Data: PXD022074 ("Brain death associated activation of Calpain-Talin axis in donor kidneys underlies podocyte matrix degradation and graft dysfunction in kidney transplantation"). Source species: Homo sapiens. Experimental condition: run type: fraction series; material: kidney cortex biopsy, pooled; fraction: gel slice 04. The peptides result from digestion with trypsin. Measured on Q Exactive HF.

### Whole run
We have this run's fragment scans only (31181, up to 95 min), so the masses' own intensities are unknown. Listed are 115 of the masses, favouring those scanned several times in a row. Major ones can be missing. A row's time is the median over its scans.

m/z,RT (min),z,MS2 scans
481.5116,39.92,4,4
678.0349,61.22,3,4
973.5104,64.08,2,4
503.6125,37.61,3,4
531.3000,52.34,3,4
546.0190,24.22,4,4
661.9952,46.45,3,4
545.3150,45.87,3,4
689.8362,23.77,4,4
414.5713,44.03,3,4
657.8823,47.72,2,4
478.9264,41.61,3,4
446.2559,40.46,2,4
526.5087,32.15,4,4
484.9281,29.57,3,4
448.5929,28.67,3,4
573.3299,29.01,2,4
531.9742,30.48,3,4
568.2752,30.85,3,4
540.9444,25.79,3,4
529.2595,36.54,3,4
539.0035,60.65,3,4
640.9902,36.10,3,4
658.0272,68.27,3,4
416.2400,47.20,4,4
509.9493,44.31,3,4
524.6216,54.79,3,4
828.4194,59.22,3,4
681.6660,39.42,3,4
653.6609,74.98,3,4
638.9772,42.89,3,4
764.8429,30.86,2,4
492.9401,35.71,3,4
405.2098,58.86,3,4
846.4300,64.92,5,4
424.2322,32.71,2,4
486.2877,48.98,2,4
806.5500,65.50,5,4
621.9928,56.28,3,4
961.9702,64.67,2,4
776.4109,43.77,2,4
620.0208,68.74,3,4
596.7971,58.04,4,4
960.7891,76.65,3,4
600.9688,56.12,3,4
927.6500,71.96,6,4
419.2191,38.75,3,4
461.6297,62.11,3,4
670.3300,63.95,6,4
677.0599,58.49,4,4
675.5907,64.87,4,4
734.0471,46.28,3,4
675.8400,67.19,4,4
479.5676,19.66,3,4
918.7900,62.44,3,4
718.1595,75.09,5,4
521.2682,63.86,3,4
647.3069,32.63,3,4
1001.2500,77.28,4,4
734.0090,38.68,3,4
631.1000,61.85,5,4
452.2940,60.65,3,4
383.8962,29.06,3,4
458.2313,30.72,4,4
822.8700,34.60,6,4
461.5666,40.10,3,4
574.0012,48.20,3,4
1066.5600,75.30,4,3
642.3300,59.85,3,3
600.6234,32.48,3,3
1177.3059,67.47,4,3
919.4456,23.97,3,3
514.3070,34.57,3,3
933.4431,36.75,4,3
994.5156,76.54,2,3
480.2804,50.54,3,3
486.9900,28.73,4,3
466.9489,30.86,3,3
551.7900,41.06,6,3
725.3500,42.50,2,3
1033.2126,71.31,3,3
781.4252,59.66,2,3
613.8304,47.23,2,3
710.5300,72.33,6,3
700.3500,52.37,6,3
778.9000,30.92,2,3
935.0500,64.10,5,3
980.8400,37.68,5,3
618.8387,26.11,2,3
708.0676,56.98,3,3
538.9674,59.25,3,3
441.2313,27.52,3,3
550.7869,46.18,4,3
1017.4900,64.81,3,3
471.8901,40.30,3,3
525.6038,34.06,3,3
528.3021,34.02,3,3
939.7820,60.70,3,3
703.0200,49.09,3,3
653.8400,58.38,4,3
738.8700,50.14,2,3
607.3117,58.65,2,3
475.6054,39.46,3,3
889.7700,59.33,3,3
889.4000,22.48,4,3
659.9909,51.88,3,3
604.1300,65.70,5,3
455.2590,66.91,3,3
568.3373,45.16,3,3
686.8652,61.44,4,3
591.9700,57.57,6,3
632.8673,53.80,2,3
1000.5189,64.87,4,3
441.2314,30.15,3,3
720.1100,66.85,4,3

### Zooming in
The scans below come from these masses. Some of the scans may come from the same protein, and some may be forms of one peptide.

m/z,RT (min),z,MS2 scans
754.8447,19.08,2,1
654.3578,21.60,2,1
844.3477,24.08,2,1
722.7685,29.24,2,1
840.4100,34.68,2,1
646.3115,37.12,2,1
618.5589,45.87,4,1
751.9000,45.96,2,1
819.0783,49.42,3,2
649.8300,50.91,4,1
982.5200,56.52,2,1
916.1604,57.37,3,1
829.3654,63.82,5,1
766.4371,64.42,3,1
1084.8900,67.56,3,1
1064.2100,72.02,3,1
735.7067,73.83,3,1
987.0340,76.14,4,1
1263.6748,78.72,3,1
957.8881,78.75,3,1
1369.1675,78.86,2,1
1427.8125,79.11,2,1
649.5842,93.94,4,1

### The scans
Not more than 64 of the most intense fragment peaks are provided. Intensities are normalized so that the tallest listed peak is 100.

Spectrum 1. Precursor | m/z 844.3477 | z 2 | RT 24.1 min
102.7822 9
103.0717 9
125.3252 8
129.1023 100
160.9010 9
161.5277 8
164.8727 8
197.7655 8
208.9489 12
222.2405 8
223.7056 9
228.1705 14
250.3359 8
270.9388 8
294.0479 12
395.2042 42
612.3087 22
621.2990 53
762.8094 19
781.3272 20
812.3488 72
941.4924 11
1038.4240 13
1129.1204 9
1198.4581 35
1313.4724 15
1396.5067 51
Ion assignments:
mz,ion
812.3488,p-CH4SO++
621.2990,y5
395.2042,y3
1198.4581,y9
781.3272,y6
1313.4724,y10
228.1705,b2
1038.4240,y8
Rank 1: VKM[Oxidation]DC[Carbamidomethyl]QEC[Carbamidomethyl]PEGYR [confident]
From: Filamin-A (FLNA, P21333)

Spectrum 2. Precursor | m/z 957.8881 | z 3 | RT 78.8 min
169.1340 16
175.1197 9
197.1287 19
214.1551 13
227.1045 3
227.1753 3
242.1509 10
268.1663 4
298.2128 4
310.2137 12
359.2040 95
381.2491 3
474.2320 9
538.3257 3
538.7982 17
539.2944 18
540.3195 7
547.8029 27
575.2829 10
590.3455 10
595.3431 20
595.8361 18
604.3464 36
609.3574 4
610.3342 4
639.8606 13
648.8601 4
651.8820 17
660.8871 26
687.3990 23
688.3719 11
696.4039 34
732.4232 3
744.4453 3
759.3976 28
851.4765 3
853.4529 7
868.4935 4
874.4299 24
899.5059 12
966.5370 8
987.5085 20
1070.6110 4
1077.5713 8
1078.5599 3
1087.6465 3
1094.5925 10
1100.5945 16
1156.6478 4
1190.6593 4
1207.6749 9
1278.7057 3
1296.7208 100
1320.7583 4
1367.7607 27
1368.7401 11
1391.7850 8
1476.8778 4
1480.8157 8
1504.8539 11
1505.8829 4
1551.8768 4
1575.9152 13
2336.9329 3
Ion assignments:
mz,ion
1296.7208,y12
359.2040,y3
604.3464,b11++
696.4039,b13++
759.3976,y7
547.8029,b10++
1367.7607,y13
660.8871,b12++
874.4299,y8
687.3990,b13-H2O++
595.3431,b11-H2O++
987.5085,y9
197.1287,internal-PV
595.8361,b11-NH3++
539.2944,b10-NH3++
538.7982,b10-H2O++
651.8820,b12-H2O++
169.1340,internal-PV-CO
1100.5945,y10
1575.9152,b15
214.1551,a2
639.8606,y12-H2O++
310.2137,internal-PVL
688.3719,y6
575.2829,y5
1094.5925,b10
242.1509,b2
175.1197,y1
1207.6749,b11
474.2320,y4
1391.7850,b13
1480.8157,y14
1077.5713,b10-NH3
868.4935,b8
298.2128,internal-ILA
648.8601,y12++
1320.7583,b12
609.3574,internal-PVLLDA
1190.6593,b11-NH3
268.1663,internal-APV
1551.8768,y15
538.3257,internal-PVLLD
227.1753,internal-IL
732.4232,y14-NH3++
851.4765,b8-NH3
227.1045,internal-PE
381.2491,internal-IAPV
1278.7057,y12-H2O
744.4453,b14-NH3++
Rank 1: QIGSVIRNPEILAIAPVLLDALTDPSR [fairly confident]
From: Stalled ribosome sensor GCN1 (GCN1, Q92616)

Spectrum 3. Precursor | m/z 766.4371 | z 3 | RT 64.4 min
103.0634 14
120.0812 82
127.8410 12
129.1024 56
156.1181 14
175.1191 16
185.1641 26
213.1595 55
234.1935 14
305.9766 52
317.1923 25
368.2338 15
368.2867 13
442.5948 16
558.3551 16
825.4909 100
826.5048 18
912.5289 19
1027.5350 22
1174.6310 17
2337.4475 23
Ion assignments:
mz,ion
825.4909,y8
120.0812,F immonium
213.1595,b2
185.1641,a2
317.1923,y3
1027.5350,y10
912.5289,y9
1174.6310,y11
175.1191,y1
Rank 1: VLVLDKGVVAEFDSPANLIAAR [fairly confident]
From: ATP-binding cassette sub-family C member 3 (ABCC3, O15438)

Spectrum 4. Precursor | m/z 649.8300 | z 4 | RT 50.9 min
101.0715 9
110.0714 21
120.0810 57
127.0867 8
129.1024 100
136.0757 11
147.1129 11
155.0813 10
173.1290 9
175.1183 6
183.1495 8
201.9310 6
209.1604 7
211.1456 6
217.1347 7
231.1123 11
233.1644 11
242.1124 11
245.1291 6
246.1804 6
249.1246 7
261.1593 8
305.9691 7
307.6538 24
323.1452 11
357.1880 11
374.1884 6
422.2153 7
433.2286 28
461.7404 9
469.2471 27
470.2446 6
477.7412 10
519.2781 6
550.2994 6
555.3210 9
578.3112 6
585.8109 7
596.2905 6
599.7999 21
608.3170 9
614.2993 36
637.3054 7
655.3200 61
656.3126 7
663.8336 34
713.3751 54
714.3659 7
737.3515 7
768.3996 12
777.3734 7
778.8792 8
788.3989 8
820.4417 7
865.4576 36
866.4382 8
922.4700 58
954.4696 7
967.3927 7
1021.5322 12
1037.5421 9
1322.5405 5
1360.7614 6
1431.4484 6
Ion assignments:
mz,ion
129.1024,y1-H2O
655.3200,y7
922.4700,y10
120.0810,F immonium
713.3751,b6
614.2993,b5
865.4576,y9
663.8336,b12++
433.2286,y9++
469.2471,y5
307.6538,b5++
110.0714,H immonium
599.7999,b11++
768.3996,y8
1021.5322,y11
242.1124,internal-PGS
136.0757,Y immonium
323.1452,internal-GQH
147.1129,y1
231.1123,internal-FT-H2O
357.1880,b6++
477.7412,b9++
155.0813,internal-PG
461.7404,y10++
101.0715,Q immonium
778.8792,b14-H2O++
127.0867,internal-PG-CO
249.1246,internal-FT
217.1347,internal-PF-CO
637.3054,y7-H2O
422.2153,internal-GQHV
954.4696,b9
245.1291,internal-PF
596.2905,b5-H2O
Rank 1: YKGQHVPGSPFQFTVGPLGEGGAHK picked at isotope +1 [fairly confident]
From: Filamin-A (FLNA, P21333)

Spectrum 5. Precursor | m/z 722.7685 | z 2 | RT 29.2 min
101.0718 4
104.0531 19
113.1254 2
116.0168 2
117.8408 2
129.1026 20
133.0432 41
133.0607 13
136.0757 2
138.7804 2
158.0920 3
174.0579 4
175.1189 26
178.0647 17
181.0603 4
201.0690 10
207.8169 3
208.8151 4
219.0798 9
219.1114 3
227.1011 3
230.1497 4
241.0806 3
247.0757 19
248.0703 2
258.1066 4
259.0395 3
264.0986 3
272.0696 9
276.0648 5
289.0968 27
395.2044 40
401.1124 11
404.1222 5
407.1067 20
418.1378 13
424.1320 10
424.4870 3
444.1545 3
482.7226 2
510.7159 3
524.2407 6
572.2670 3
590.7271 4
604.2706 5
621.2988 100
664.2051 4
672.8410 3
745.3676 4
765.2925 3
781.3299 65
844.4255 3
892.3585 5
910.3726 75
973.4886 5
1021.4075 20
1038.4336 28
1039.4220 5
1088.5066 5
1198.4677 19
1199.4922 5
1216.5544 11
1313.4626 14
Compared with scan 1, the neutral mass is about 243.16 Da lighter. Recurring here: scan 1's y3, y5, y6, y8 and y9.
Ion assignments:
mz,ion
621.2988,y5
910.3726,y7
781.3299,y6
133.0432,C(cam) immonium
395.2044,y3
1038.4336,y8
289.0968,internal-C[Carbamidomethyl]Q
175.1189,y1
407.1067,b3
1021.4075,y8-NH3
247.0757,b2
1198.4677,y9
104.0531,M immonium
418.1378,internal-C[Carbamidomethyl]QE
219.0798,a2
524.2407,y4
892.3585,y7-H2O
604.2706,y5-NH3
276.0648,internal-DC[Carbamidomethyl]
404.1222,internal-DC[Carbamidomethyl]Q
590.7271,y9-H2O++
101.0718,Q immonium
258.1066,internal-QE
664.2051,b5
158.0920,y1-NH3
510.7159,y8-H2O++
227.1011,internal-PE
444.1545,internal-C[Carbamidomethyl]PEG
248.0703,internal-DC[Carbamidomethyl]-CO
136.0757,Y immonium
Rank 1: MDC[Carbamidomethyl]QEC[Carbamidomethyl]PEGYR [confident]
From: Filamin-A (FLNA, P21333)

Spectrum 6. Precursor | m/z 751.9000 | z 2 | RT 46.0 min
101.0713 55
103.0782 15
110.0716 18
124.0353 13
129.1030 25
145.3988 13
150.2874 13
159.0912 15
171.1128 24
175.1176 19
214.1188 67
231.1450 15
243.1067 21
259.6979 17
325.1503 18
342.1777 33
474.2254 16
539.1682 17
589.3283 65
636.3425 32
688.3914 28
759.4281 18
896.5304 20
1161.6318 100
Ion assignments:
mz,ion
1161.6318,y12
214.1188,b2
589.3283,y6
101.0713,Q immonium
342.1777,b3
636.3425,y13-H2O++
688.3914,y7
129.1030,y1-H2O
171.1128,internal-AV
243.1067,internal-NQ
325.1503,b3-NH3
759.4281,y8
Rank 1: VNQPASFAVSLNGAK [fairly confident]
From: Filamin-A (FLNA, P21333)

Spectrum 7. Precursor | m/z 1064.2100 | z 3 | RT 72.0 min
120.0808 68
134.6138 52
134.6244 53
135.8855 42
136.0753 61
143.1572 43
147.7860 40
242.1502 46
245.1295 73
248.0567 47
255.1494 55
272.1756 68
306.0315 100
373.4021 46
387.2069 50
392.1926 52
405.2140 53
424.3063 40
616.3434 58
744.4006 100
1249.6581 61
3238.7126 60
Ion assignments:
mz,ion
744.4006,y8
245.1295,b2
120.0808,F immonium
616.3434,y6
392.1926,b3
Rank 1: LMFVNDVNLENSSLEEAVEALKGAPSGTVR picked at isotope +1 [tentative]; alternatively LMFVN[Deamidated]DVNLENSSLEEAVEALKGAPSGTVR [doubtful]; alternatively LMFVNDVN[Deamidated]LENSSLEEAVEALKGAPSGTVR [doubtful]; alternatively LMFVNDVNLEN[Deamidated]SSLEEAVEALKGAPSGTVR [doubtful]
Deamidation and a 13C precursor both add about 1 Da.
From: Multiple PDZ domain protein (MPDZ, O75970), if the peptide is right

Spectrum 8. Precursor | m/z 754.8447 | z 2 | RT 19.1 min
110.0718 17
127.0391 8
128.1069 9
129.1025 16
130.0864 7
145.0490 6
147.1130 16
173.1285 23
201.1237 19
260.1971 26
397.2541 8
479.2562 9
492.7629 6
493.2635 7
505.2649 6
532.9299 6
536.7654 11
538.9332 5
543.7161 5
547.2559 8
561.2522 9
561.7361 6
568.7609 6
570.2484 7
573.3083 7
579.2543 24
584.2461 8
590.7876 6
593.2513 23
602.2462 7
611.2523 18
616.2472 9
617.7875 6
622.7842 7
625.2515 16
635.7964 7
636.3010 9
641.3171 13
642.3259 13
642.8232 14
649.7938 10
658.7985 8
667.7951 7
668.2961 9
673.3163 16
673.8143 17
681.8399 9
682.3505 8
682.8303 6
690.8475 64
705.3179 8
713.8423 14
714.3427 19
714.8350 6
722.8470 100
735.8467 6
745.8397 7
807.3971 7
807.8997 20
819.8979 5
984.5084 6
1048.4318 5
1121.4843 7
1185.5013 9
Ion assignments:
mz,ion
722.8470,p-CH4SO++
260.1971,y2
173.1285,a2
201.1237,b2
110.0718,H immonium
673.8143,y12-CH4SO++ 13C
673.3163,y12-CH4SO++
147.1130,y1
625.2515,b11++
129.1025,y1-H2O
536.7654,y9-CH4SO++
616.2472,b11-H2O++
1185.5013,b11-CH4SO
397.2541,y3
705.3179,y12++
130.0864,y1-NH3
745.8397,p-H2O++
568.7609,y9++
1048.4318,b10-CH4SO
Rank 1: VTGDDSM[Oxidation]RM[Oxidation]SHLK [confident]
From: Filamin-A (FLNA, P21333)

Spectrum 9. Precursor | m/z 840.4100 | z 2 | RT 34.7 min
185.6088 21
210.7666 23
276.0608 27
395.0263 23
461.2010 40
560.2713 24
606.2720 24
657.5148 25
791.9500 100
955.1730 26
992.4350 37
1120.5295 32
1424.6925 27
Ion assignments:
mz,ion
461.2010,b4
992.4350,y9
1120.5295,y10
606.2720,y5
560.2713,b5
Rank 1: SPFEVKVGTEC[Carbamidomethyl]GNQK [fairly confident]
From: Filamin-A (FLNA, P21333)

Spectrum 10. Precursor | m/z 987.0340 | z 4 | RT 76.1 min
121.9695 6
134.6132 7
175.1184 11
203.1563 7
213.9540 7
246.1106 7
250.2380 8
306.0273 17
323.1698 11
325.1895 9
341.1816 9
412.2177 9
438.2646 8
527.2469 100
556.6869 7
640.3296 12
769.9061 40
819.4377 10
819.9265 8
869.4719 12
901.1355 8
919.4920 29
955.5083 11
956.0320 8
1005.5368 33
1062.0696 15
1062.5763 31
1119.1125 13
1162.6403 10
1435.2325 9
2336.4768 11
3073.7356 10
Ion assignments:
mz,ion
527.2469,b6
769.9061,y13++
1005.5368,y18++
1062.5763,y19++ 13C
919.4920,y16++
1062.0696,y19++
640.3296,b7
175.1184,y1
323.1698,b4-H2O
819.4377,y14++
412.2177,b5
341.1816,b4
Rank 1: [Delta:H(2)C(2)]-VGSAADIPINISETDLSLLTATVVPPSGREEPC[Carbamidomethyl]LLKR [tentative]
From: Filamin-A (FLNA, P21333), if the peptide is right

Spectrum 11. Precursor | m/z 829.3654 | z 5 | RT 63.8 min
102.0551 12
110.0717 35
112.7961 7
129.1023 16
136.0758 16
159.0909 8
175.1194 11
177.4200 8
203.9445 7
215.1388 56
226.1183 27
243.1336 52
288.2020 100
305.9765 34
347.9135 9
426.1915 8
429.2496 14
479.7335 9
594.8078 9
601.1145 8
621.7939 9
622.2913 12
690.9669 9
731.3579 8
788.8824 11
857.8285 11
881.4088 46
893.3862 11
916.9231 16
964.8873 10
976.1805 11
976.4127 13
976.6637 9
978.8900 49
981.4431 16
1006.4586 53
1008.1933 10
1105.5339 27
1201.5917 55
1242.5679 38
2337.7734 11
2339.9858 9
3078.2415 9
Ion assignments:
mz,ion
288.2020,y2
215.1388,a2
1006.4586,y8
243.1336,b2
978.8900,b16++
881.4088,y15++
1242.5679,y10
110.0717,H immonium
226.1183,internal-PQ
1105.5339,y9
916.9231,y16++
981.4431,y17++
136.0758,Y immonium
102.0551,E immonium
622.2913,y10++ 13C
175.1194,y1
893.3862,y7
621.7939,y10++
159.0909,W immonium
Rank 1: IEC[Carbamidomethyl]DDKGDGSC[Carbamidomethyl]DVRYWPQEAGEYAVHVLC[Carbamidomethyl]NSEDIR [fairly confident]
From: Filamin-A (FLNA, P21333)

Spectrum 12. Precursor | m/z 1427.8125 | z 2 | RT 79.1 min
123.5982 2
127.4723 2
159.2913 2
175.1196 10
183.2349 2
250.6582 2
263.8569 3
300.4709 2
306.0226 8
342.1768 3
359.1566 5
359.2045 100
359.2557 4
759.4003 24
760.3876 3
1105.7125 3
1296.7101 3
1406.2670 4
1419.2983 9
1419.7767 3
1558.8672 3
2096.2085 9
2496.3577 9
Against scan 2, the neutral mass is about 17.03 Da lighter. The peaks in common include that scan's y1, y3, y7 and y12. Shifted by that mass: that scan's b15 to 1558.8672.
Ion assignments:
mz,ion
359.2045,y3
759.4003,y7
175.1196,y1
2496.3577,b24
1419.2983,p-NH3++
2096.2085,b20
342.1768,y3-NH3
1558.8672,b15
1296.7101,y12
Rank 1: [Gln->pyro-Glu]-QIGSVIRNPEILAIAPVLLDALTDPSR [tentative]
From: Stalled ribosome sensor GCN1 (GCN1, Q92616), if the peptide is right

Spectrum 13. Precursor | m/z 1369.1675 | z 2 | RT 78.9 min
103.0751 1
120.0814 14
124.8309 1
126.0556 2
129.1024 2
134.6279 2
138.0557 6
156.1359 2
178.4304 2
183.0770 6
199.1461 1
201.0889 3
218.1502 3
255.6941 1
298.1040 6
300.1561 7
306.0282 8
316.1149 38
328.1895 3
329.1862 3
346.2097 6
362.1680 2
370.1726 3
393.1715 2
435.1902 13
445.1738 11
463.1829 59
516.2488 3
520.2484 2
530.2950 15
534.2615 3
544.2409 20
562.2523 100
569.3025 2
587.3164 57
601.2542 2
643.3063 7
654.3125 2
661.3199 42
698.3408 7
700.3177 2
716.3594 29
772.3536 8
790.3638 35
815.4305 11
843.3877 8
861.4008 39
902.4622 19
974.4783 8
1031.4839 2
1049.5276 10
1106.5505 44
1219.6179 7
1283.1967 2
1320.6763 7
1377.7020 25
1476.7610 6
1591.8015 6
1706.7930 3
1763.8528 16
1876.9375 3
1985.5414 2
Ion assignments:
mz,ion
562.2523,b5
463.1829,b4
587.3164,y6
1106.5505,y11
661.3199,b6
861.4008,b8
316.1149,b3
790.3638,b7
716.3594,y7
1377.7020,y14
544.2409,b5-H2O
902.4622,y9
1763.8528,y18
530.2950,y5
120.0814,F immonium
435.1902,a4
815.4305,y8
445.1738,b4-H2O
1049.5276,y10
843.3877,b8-H2O
974.4783,b9
772.3536,b7-H2O
643.3063,b6-H2O
300.1561,internal-VEA
1320.6763,y13
1476.7610,y15
1591.8015,y16
298.1040,b3-H2O
183.0770,b2-H2O
346.2097,y3
218.1502,y2
328.1895,internal-VVE
370.1726,internal-GPSQ
1876.9375,y19
201.0889,b2
329.1862,y3-NH3
129.1024,y1-H2O
569.3025,y6-H2O
199.1461,internal-VV
Rank 1: [Acetyl]-SADFVVEAIGDDVGTLGFSVEGPSQAK [fairly confident]
From: Filamin-A (FLNA, P21333)

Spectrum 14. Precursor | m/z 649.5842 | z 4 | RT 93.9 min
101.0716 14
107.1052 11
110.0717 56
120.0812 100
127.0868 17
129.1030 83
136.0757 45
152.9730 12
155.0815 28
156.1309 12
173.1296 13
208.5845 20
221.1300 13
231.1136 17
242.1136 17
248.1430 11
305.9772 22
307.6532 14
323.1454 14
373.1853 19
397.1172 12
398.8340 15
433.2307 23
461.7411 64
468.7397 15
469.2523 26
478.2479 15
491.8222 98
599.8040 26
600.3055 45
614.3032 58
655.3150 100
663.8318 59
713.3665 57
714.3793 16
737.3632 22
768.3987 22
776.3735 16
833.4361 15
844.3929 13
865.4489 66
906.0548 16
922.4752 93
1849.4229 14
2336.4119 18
Ion assignments:
mz,ion
655.3150,y7
120.0812,F immonium
922.4752,y10
129.1030,y1-H2O
865.4489,y9
461.7411,y10++
663.8318,b12++
614.3032,b5
713.3665,b6
110.0717,H immonium
136.0757,Y immonium
155.0815,internal-PG
599.8040,b11++
469.2523,y5
433.2307,y9++
768.3987,y8
737.3632,b13++
373.1853,internal-PFQ
242.1136,internal-PGS
127.0868,internal-PG-CO
468.7397,b9-H2O++
101.0716,Q immonium
323.1454,internal-GQH
307.6532,b5++
Rank 1: YKGQHVPGSPFQFTVGPLGEGGAHK [fairly confident]
From: Filamin-A (FLNA, P21333)

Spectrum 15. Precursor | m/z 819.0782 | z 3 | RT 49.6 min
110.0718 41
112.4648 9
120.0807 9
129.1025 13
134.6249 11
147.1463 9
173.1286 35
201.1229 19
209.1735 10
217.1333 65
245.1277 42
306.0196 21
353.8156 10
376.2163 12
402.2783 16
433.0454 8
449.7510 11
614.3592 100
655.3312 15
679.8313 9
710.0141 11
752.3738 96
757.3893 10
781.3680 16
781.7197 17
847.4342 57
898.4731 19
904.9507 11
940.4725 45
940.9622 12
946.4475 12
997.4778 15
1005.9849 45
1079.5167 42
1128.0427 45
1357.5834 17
Ion assignments:
mz,ion
614.3592,y5
217.1333,internal-PF-CO
847.4342,y14++
940.4725,y16++
1005.9849,y17++
1128.0427,y19++
245.1277,internal-PF
1079.5167,y18++
110.0718,H immonium
173.1286,a2
201.1229,b2
898.4731,y7
402.2783,y3
997.4778,y17-NH3++
655.3312,y11++
129.1025,y1-H2O
376.2163,y6++
904.9507,y15++
449.7510,y7++
120.0807,F immonium
Rank 1: LSPFMADIRDAPQDFHPDRVK [confident]
From: Filamin-A (FLNA, P21333)

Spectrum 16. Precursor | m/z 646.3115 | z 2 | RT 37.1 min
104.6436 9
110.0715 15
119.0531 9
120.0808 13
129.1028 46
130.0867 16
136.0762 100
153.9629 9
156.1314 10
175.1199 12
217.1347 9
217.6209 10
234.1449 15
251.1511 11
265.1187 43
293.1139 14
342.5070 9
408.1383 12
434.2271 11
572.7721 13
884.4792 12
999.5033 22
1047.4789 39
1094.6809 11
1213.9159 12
Ion assignments:
mz,ion
136.0762,Y immonium
129.1028,y1-H2O
265.1187,a2
999.5033,y9
130.0867,y1-NH3
234.1449,y2
110.0715,H immonium
293.1139,b2
408.1383,b3
884.4792,y8
434.2271,y4
251.1511,internal-HL
Rank 1: YEDLSHLAESK [fairly confident]
From: Utrophin (UTRN, P46939)

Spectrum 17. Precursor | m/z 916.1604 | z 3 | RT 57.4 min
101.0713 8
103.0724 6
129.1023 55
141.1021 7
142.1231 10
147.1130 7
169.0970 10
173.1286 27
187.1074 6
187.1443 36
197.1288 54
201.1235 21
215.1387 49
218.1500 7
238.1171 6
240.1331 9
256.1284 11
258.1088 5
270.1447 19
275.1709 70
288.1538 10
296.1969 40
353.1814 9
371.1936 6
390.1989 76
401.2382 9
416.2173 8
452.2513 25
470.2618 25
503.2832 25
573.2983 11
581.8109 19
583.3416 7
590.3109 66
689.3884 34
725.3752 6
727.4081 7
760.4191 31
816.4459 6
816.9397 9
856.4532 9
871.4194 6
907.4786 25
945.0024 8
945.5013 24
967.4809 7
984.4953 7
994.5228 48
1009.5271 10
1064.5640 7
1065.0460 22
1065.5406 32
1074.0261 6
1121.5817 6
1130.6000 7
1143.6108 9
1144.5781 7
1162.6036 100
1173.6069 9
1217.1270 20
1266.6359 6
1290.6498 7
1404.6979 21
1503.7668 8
Ion assignments:
mz,ion
1162.6036,y12
390.1989,y4
275.1709,y3
590.3109,y6
129.1023,y1-H2O
197.1288,b2-H2O
215.1387,b2
994.5228,y10
296.1969,b3-H2O
187.1443,a2
689.3884,y7
1065.5406,y11
760.4191,y8
470.2618,b5-H2O
907.4786,y9
503.2832,y5
945.5013,b9
1065.0460,y21-NH3++
1404.6979,y14
201.1235,y2-NH3
1217.1270,y24++
270.1447,internal-TVS-H2O
581.8109,y12++
573.2983,y6-NH3
256.1284,internal-PAS
1009.5271,y20++
288.1538,internal-TVS
169.0970,internal-PA
401.2382,b4
1173.6069,y23++
353.1814,internal-LQE-H2O
1503.7668,y15
101.0713,Q immonium
945.0024,y19++
1290.6498,y13
984.4953,b10-H2O
583.3416,b6-H2O
1064.5640,y21-H2O++
141.1021,internal-PA-CO
147.1130,y1
218.1500,y2
1144.5781,y12-H2O
816.4459,y16++
1121.5817,y22-NH3++
238.1171,internal-PAS-H2O
371.1936,internal-LQE
187.1074,internal-VS
258.1088,internal-QE
Rank 1: LTVSSLQESGLKVNQPASFAVSLN[Deamidated]GAK [confident]
From: Filamin-A (FLNA, P21333)

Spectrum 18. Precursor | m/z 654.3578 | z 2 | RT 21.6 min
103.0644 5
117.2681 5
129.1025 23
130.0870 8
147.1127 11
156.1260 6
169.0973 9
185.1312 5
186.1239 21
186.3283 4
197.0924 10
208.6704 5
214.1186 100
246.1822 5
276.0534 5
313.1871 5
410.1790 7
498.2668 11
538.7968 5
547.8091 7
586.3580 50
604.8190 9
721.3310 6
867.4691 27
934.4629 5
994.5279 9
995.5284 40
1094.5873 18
Ion assignments:
mz,ion
214.1186,b2
586.3580,y5
995.5284,y10
867.4691,y8
129.1025,y1-H2O
186.1239,a2
1094.5873,y11
147.1127,y1
498.2668,b6
197.0924,b2-NH3
604.8190,y12++
130.0870,y1-NH3
246.1822,y2
538.7968,y11-H2O++
313.1871,b3
Rank 1: VNVGAGSHPN[Deamidated]KVK [fairly confident]
From: Filamin-A (FLNA, P21333)

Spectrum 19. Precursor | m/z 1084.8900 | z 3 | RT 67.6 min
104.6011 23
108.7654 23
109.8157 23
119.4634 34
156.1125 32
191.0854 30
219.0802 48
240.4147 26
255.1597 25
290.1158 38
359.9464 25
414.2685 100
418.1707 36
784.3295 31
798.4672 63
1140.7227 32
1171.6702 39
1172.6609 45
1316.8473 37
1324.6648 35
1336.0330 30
Ion assignments:
mz,ion
414.2685,y4
798.4672,y8
219.0802,b2
1171.6702,y11
290.1158,b3
418.1707,b4
191.0854,a2
Rank 1: M[Oxidation]AAQIIGN[Deamidated]MYSLTDQKDLAPYLPSVTPGLK [doubtful]; alternatively M[Oxidation]AAQIIGNMYSLTDQKDLAPYLPSVTPGLK picked at isotope +1 [doubtful]; alternatively M[Oxidation]AAQIIGNMYSLTDQ[Deamidated]KDLAPYLPSVTPGLK [doubtful]
Deamidation and a 13C precursor both add about 1 Da.
From: Stalled ribosome sensor GCN1 (GCN1, Q92616), if the peptide is right

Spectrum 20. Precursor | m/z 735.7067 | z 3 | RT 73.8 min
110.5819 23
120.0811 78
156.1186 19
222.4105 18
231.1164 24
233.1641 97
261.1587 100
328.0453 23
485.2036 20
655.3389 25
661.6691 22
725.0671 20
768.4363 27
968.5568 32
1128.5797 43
Ion assignments:
mz,ion
261.1587,b2
233.1641,a2
120.0811,F immonium
1128.5797,y9
968.5568,y8
768.4363,y6
231.1164,internal-VM
Rank 1: FLVMASEDALC[Carbamidomethyl]TVLHLTER [tentative]
From: Stalled ribosome sensor GCN1 (GCN1, Q92616), if the peptide is right

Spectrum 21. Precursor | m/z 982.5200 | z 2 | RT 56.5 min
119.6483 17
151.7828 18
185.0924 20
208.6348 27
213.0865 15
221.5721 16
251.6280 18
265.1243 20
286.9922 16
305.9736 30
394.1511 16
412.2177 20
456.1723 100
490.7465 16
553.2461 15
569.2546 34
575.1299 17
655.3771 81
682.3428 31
Ion assignments:
mz,ion
456.1723,b5
655.3771,y6
569.2546,b6
682.3428,b7
185.0924,a2
412.2177,internal-PEGK
213.0865,b2
Rank 1: [Delta:H(2)C(2)]-DAGEGLLAVQITDPEGKPK [tentative]
From: Filamin-A (FLNA, P21333), if the peptide is right

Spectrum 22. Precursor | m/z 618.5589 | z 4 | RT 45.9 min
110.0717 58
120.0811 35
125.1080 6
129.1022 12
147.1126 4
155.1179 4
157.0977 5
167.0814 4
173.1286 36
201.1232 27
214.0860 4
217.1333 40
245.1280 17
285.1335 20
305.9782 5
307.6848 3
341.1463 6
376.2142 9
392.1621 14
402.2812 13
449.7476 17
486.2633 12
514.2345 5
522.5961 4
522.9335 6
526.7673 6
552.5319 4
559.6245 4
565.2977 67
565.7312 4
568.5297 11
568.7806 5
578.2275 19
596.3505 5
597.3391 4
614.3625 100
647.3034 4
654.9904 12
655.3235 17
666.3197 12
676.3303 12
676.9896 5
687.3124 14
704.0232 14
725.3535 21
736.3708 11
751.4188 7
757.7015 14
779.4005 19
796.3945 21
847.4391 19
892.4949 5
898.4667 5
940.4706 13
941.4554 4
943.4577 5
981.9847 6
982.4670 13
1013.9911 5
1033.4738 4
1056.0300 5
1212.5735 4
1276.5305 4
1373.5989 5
Relative to scan 15, this peptide measures about 15.99 Da heavier. Shared peaks include scan 15's b2, y3, y5, y6++, y7++, y14++ and y16++. Shifted by that mass, divided by the ion's charge: that scan's y17++ to 1013.9911.
Ion assignments:
mz,ion
614.3625,y5
565.2977,y14+++
110.0717,H immonium
217.1333,internal-PF-CO
173.1286,a2
120.0811,F immonium
201.1232,b2
725.3535,y18+++
285.1335,internal-FH
578.2275,internal-PFM[Oxidation]AD
847.4391,y14++
449.7476,y7++
245.1280,internal-PF
392.1621,internal-PFM[Oxidation]
757.7015,y19+++
402.2812,y3
940.4706,y16++
129.1022,y1-H2O
676.3303,y17+++
568.5297,y19++++
376.2142,y6++
751.4188,y6
981.9847,y17-CH4SO++
341.1463,internal-PQD
568.7806,y19++++ 13C
1013.9911,y17++
596.3505,y5-H2O
147.1126,y1
597.3391,y5-NH3
307.6848,y5++
Rank 1: LSPFM[Oxidation]ADIRDAPQDFHPDRVK [confident]
From: Filamin-A (FLNA, P21333)

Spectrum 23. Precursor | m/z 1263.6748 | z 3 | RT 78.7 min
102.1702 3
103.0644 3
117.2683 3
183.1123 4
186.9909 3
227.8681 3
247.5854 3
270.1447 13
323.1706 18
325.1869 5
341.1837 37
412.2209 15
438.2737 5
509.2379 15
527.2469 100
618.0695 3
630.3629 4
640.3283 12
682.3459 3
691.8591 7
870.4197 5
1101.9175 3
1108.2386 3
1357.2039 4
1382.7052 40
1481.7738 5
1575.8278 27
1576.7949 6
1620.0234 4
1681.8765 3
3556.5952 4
Ion assignments:
mz,ion
527.2469,b6
1382.7052,y12
341.1837,b4
323.1706,b4-H2O
509.2379,b6-H2O
412.2209,b5
270.1447,b3
640.3283,b7
691.8591,y12++
1481.7738,y13
325.1869,internal-PIN
630.3629,y5
183.1123,b2
1681.8765,y15
Rank 1: [Delta:H(2)C(2)]-VGSAADIPINISETDLSLLTATVVPPSGREEPC[Carbamidomethyl]LLK [tentative]
From: Filamin-A (FLNA, P21333), if the peptide is right

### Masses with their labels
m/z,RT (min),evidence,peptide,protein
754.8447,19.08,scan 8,VTGDDSM[Oxidation]RM[Oxidation]SHLK,FLNA
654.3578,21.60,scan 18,VNVGAGSHPN[Deamidated]KVK,FLNA
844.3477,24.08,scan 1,VKM[Oxidation]DC[Carbamidomethyl]QEC[Carbamidomethyl]PEGYR,FLNA
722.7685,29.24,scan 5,MDC[Carbamidomethyl]QEC[Carbamidomethyl]PEGYR,FLNA
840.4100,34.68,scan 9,SPFEVKVGTEC[Carbamidomethyl]GNQK,FLNA
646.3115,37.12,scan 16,YEDLSHLAESK,UTRN
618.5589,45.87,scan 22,LSPFM[Oxidation]ADIRDAPQDFHPDRVK,FLNA
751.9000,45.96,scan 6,VNQPASFAVSLNGAK,FLNA
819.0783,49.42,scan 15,LSPFMADIRDAPQDFHPDRVK,FLNA
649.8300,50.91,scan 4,YKGQHVPGSPFQFTVGPLGEGGAHK picked at isotope +1,FLNA
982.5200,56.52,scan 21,[Delta:H(2)C(2)]-DAGEGLLAVQITDPEGKPK (only a guess),"FLNA, if the peptide is right"
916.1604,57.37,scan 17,LTVSSLQESGLKVNQPASFAVSLN[Deamidated]GAK,FLNA
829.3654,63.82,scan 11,IEC[Carbamidomethyl]DDKGDGSC[Carbamidomethyl]DVRYWPQEAGEYAVHVLC[Carbamidomethyl]NSEDIR,FLNA
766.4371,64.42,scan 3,VLVLDKGVVAEFDSPANLIAAR,ABCC3
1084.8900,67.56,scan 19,M[Oxidation]AAQIIGN[Deamidated]MYSLTDQKDLAPYLPSVTPGLK (only a guess),"GCN1, if the peptide is right"
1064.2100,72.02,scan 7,LMFVNDVNLENSSLEEAVEALKGAPSGTVR picked at isotope +1 (only a guess),"MPDZ, if the peptide is right"
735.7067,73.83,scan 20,FLVMASEDALC[Carbamidomethyl]TVLHLTER (uncertain),"GCN1, if the peptide is right"
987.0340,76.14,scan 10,[Delta:H(2)C(2)]-VGSAADIPINISETDLSLLTATVVPPSGREEPC[Carbamidomethyl]LLKR (only a guess),"FLNA, if the peptide is right"
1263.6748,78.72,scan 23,[Delta:H(2)C(2)]-VGSAADIPINISETDLSLLTATVVPPSGREEPC[Carbamidomethyl]LLK (only a guess),"FLNA, if the peptide is right"
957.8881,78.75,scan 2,QIGSVIRNPEILAIAPVLLDALTDPSR,GCN1
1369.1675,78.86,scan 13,[Acetyl]-SADFVVEAIGDDVGTLGFSVEGPSQAK,FLNA
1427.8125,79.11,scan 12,[Gln->pyro-Glu]-QIGSVIRNPEILAIAPVLLDALTDPSR (uncertain),"GCN1, if the peptide is right"
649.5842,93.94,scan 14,YKGQHVPGSPFQFTVGPLGEGGAHK,FLNA

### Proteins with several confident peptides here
- Scans 1, 4, 5, 6, 8, 9, 11, 13, 14, 15, 17, 18 and 22: 11 peptides of Filamin-A (FLNA, P21333). These scans cover residues 564-578, 594-676, 761-773, 1952-1964, 2216-2240, 2335-2361 and 2472-2484 of its 2647 residues. Scans 10, 21 and 23 may belong here too.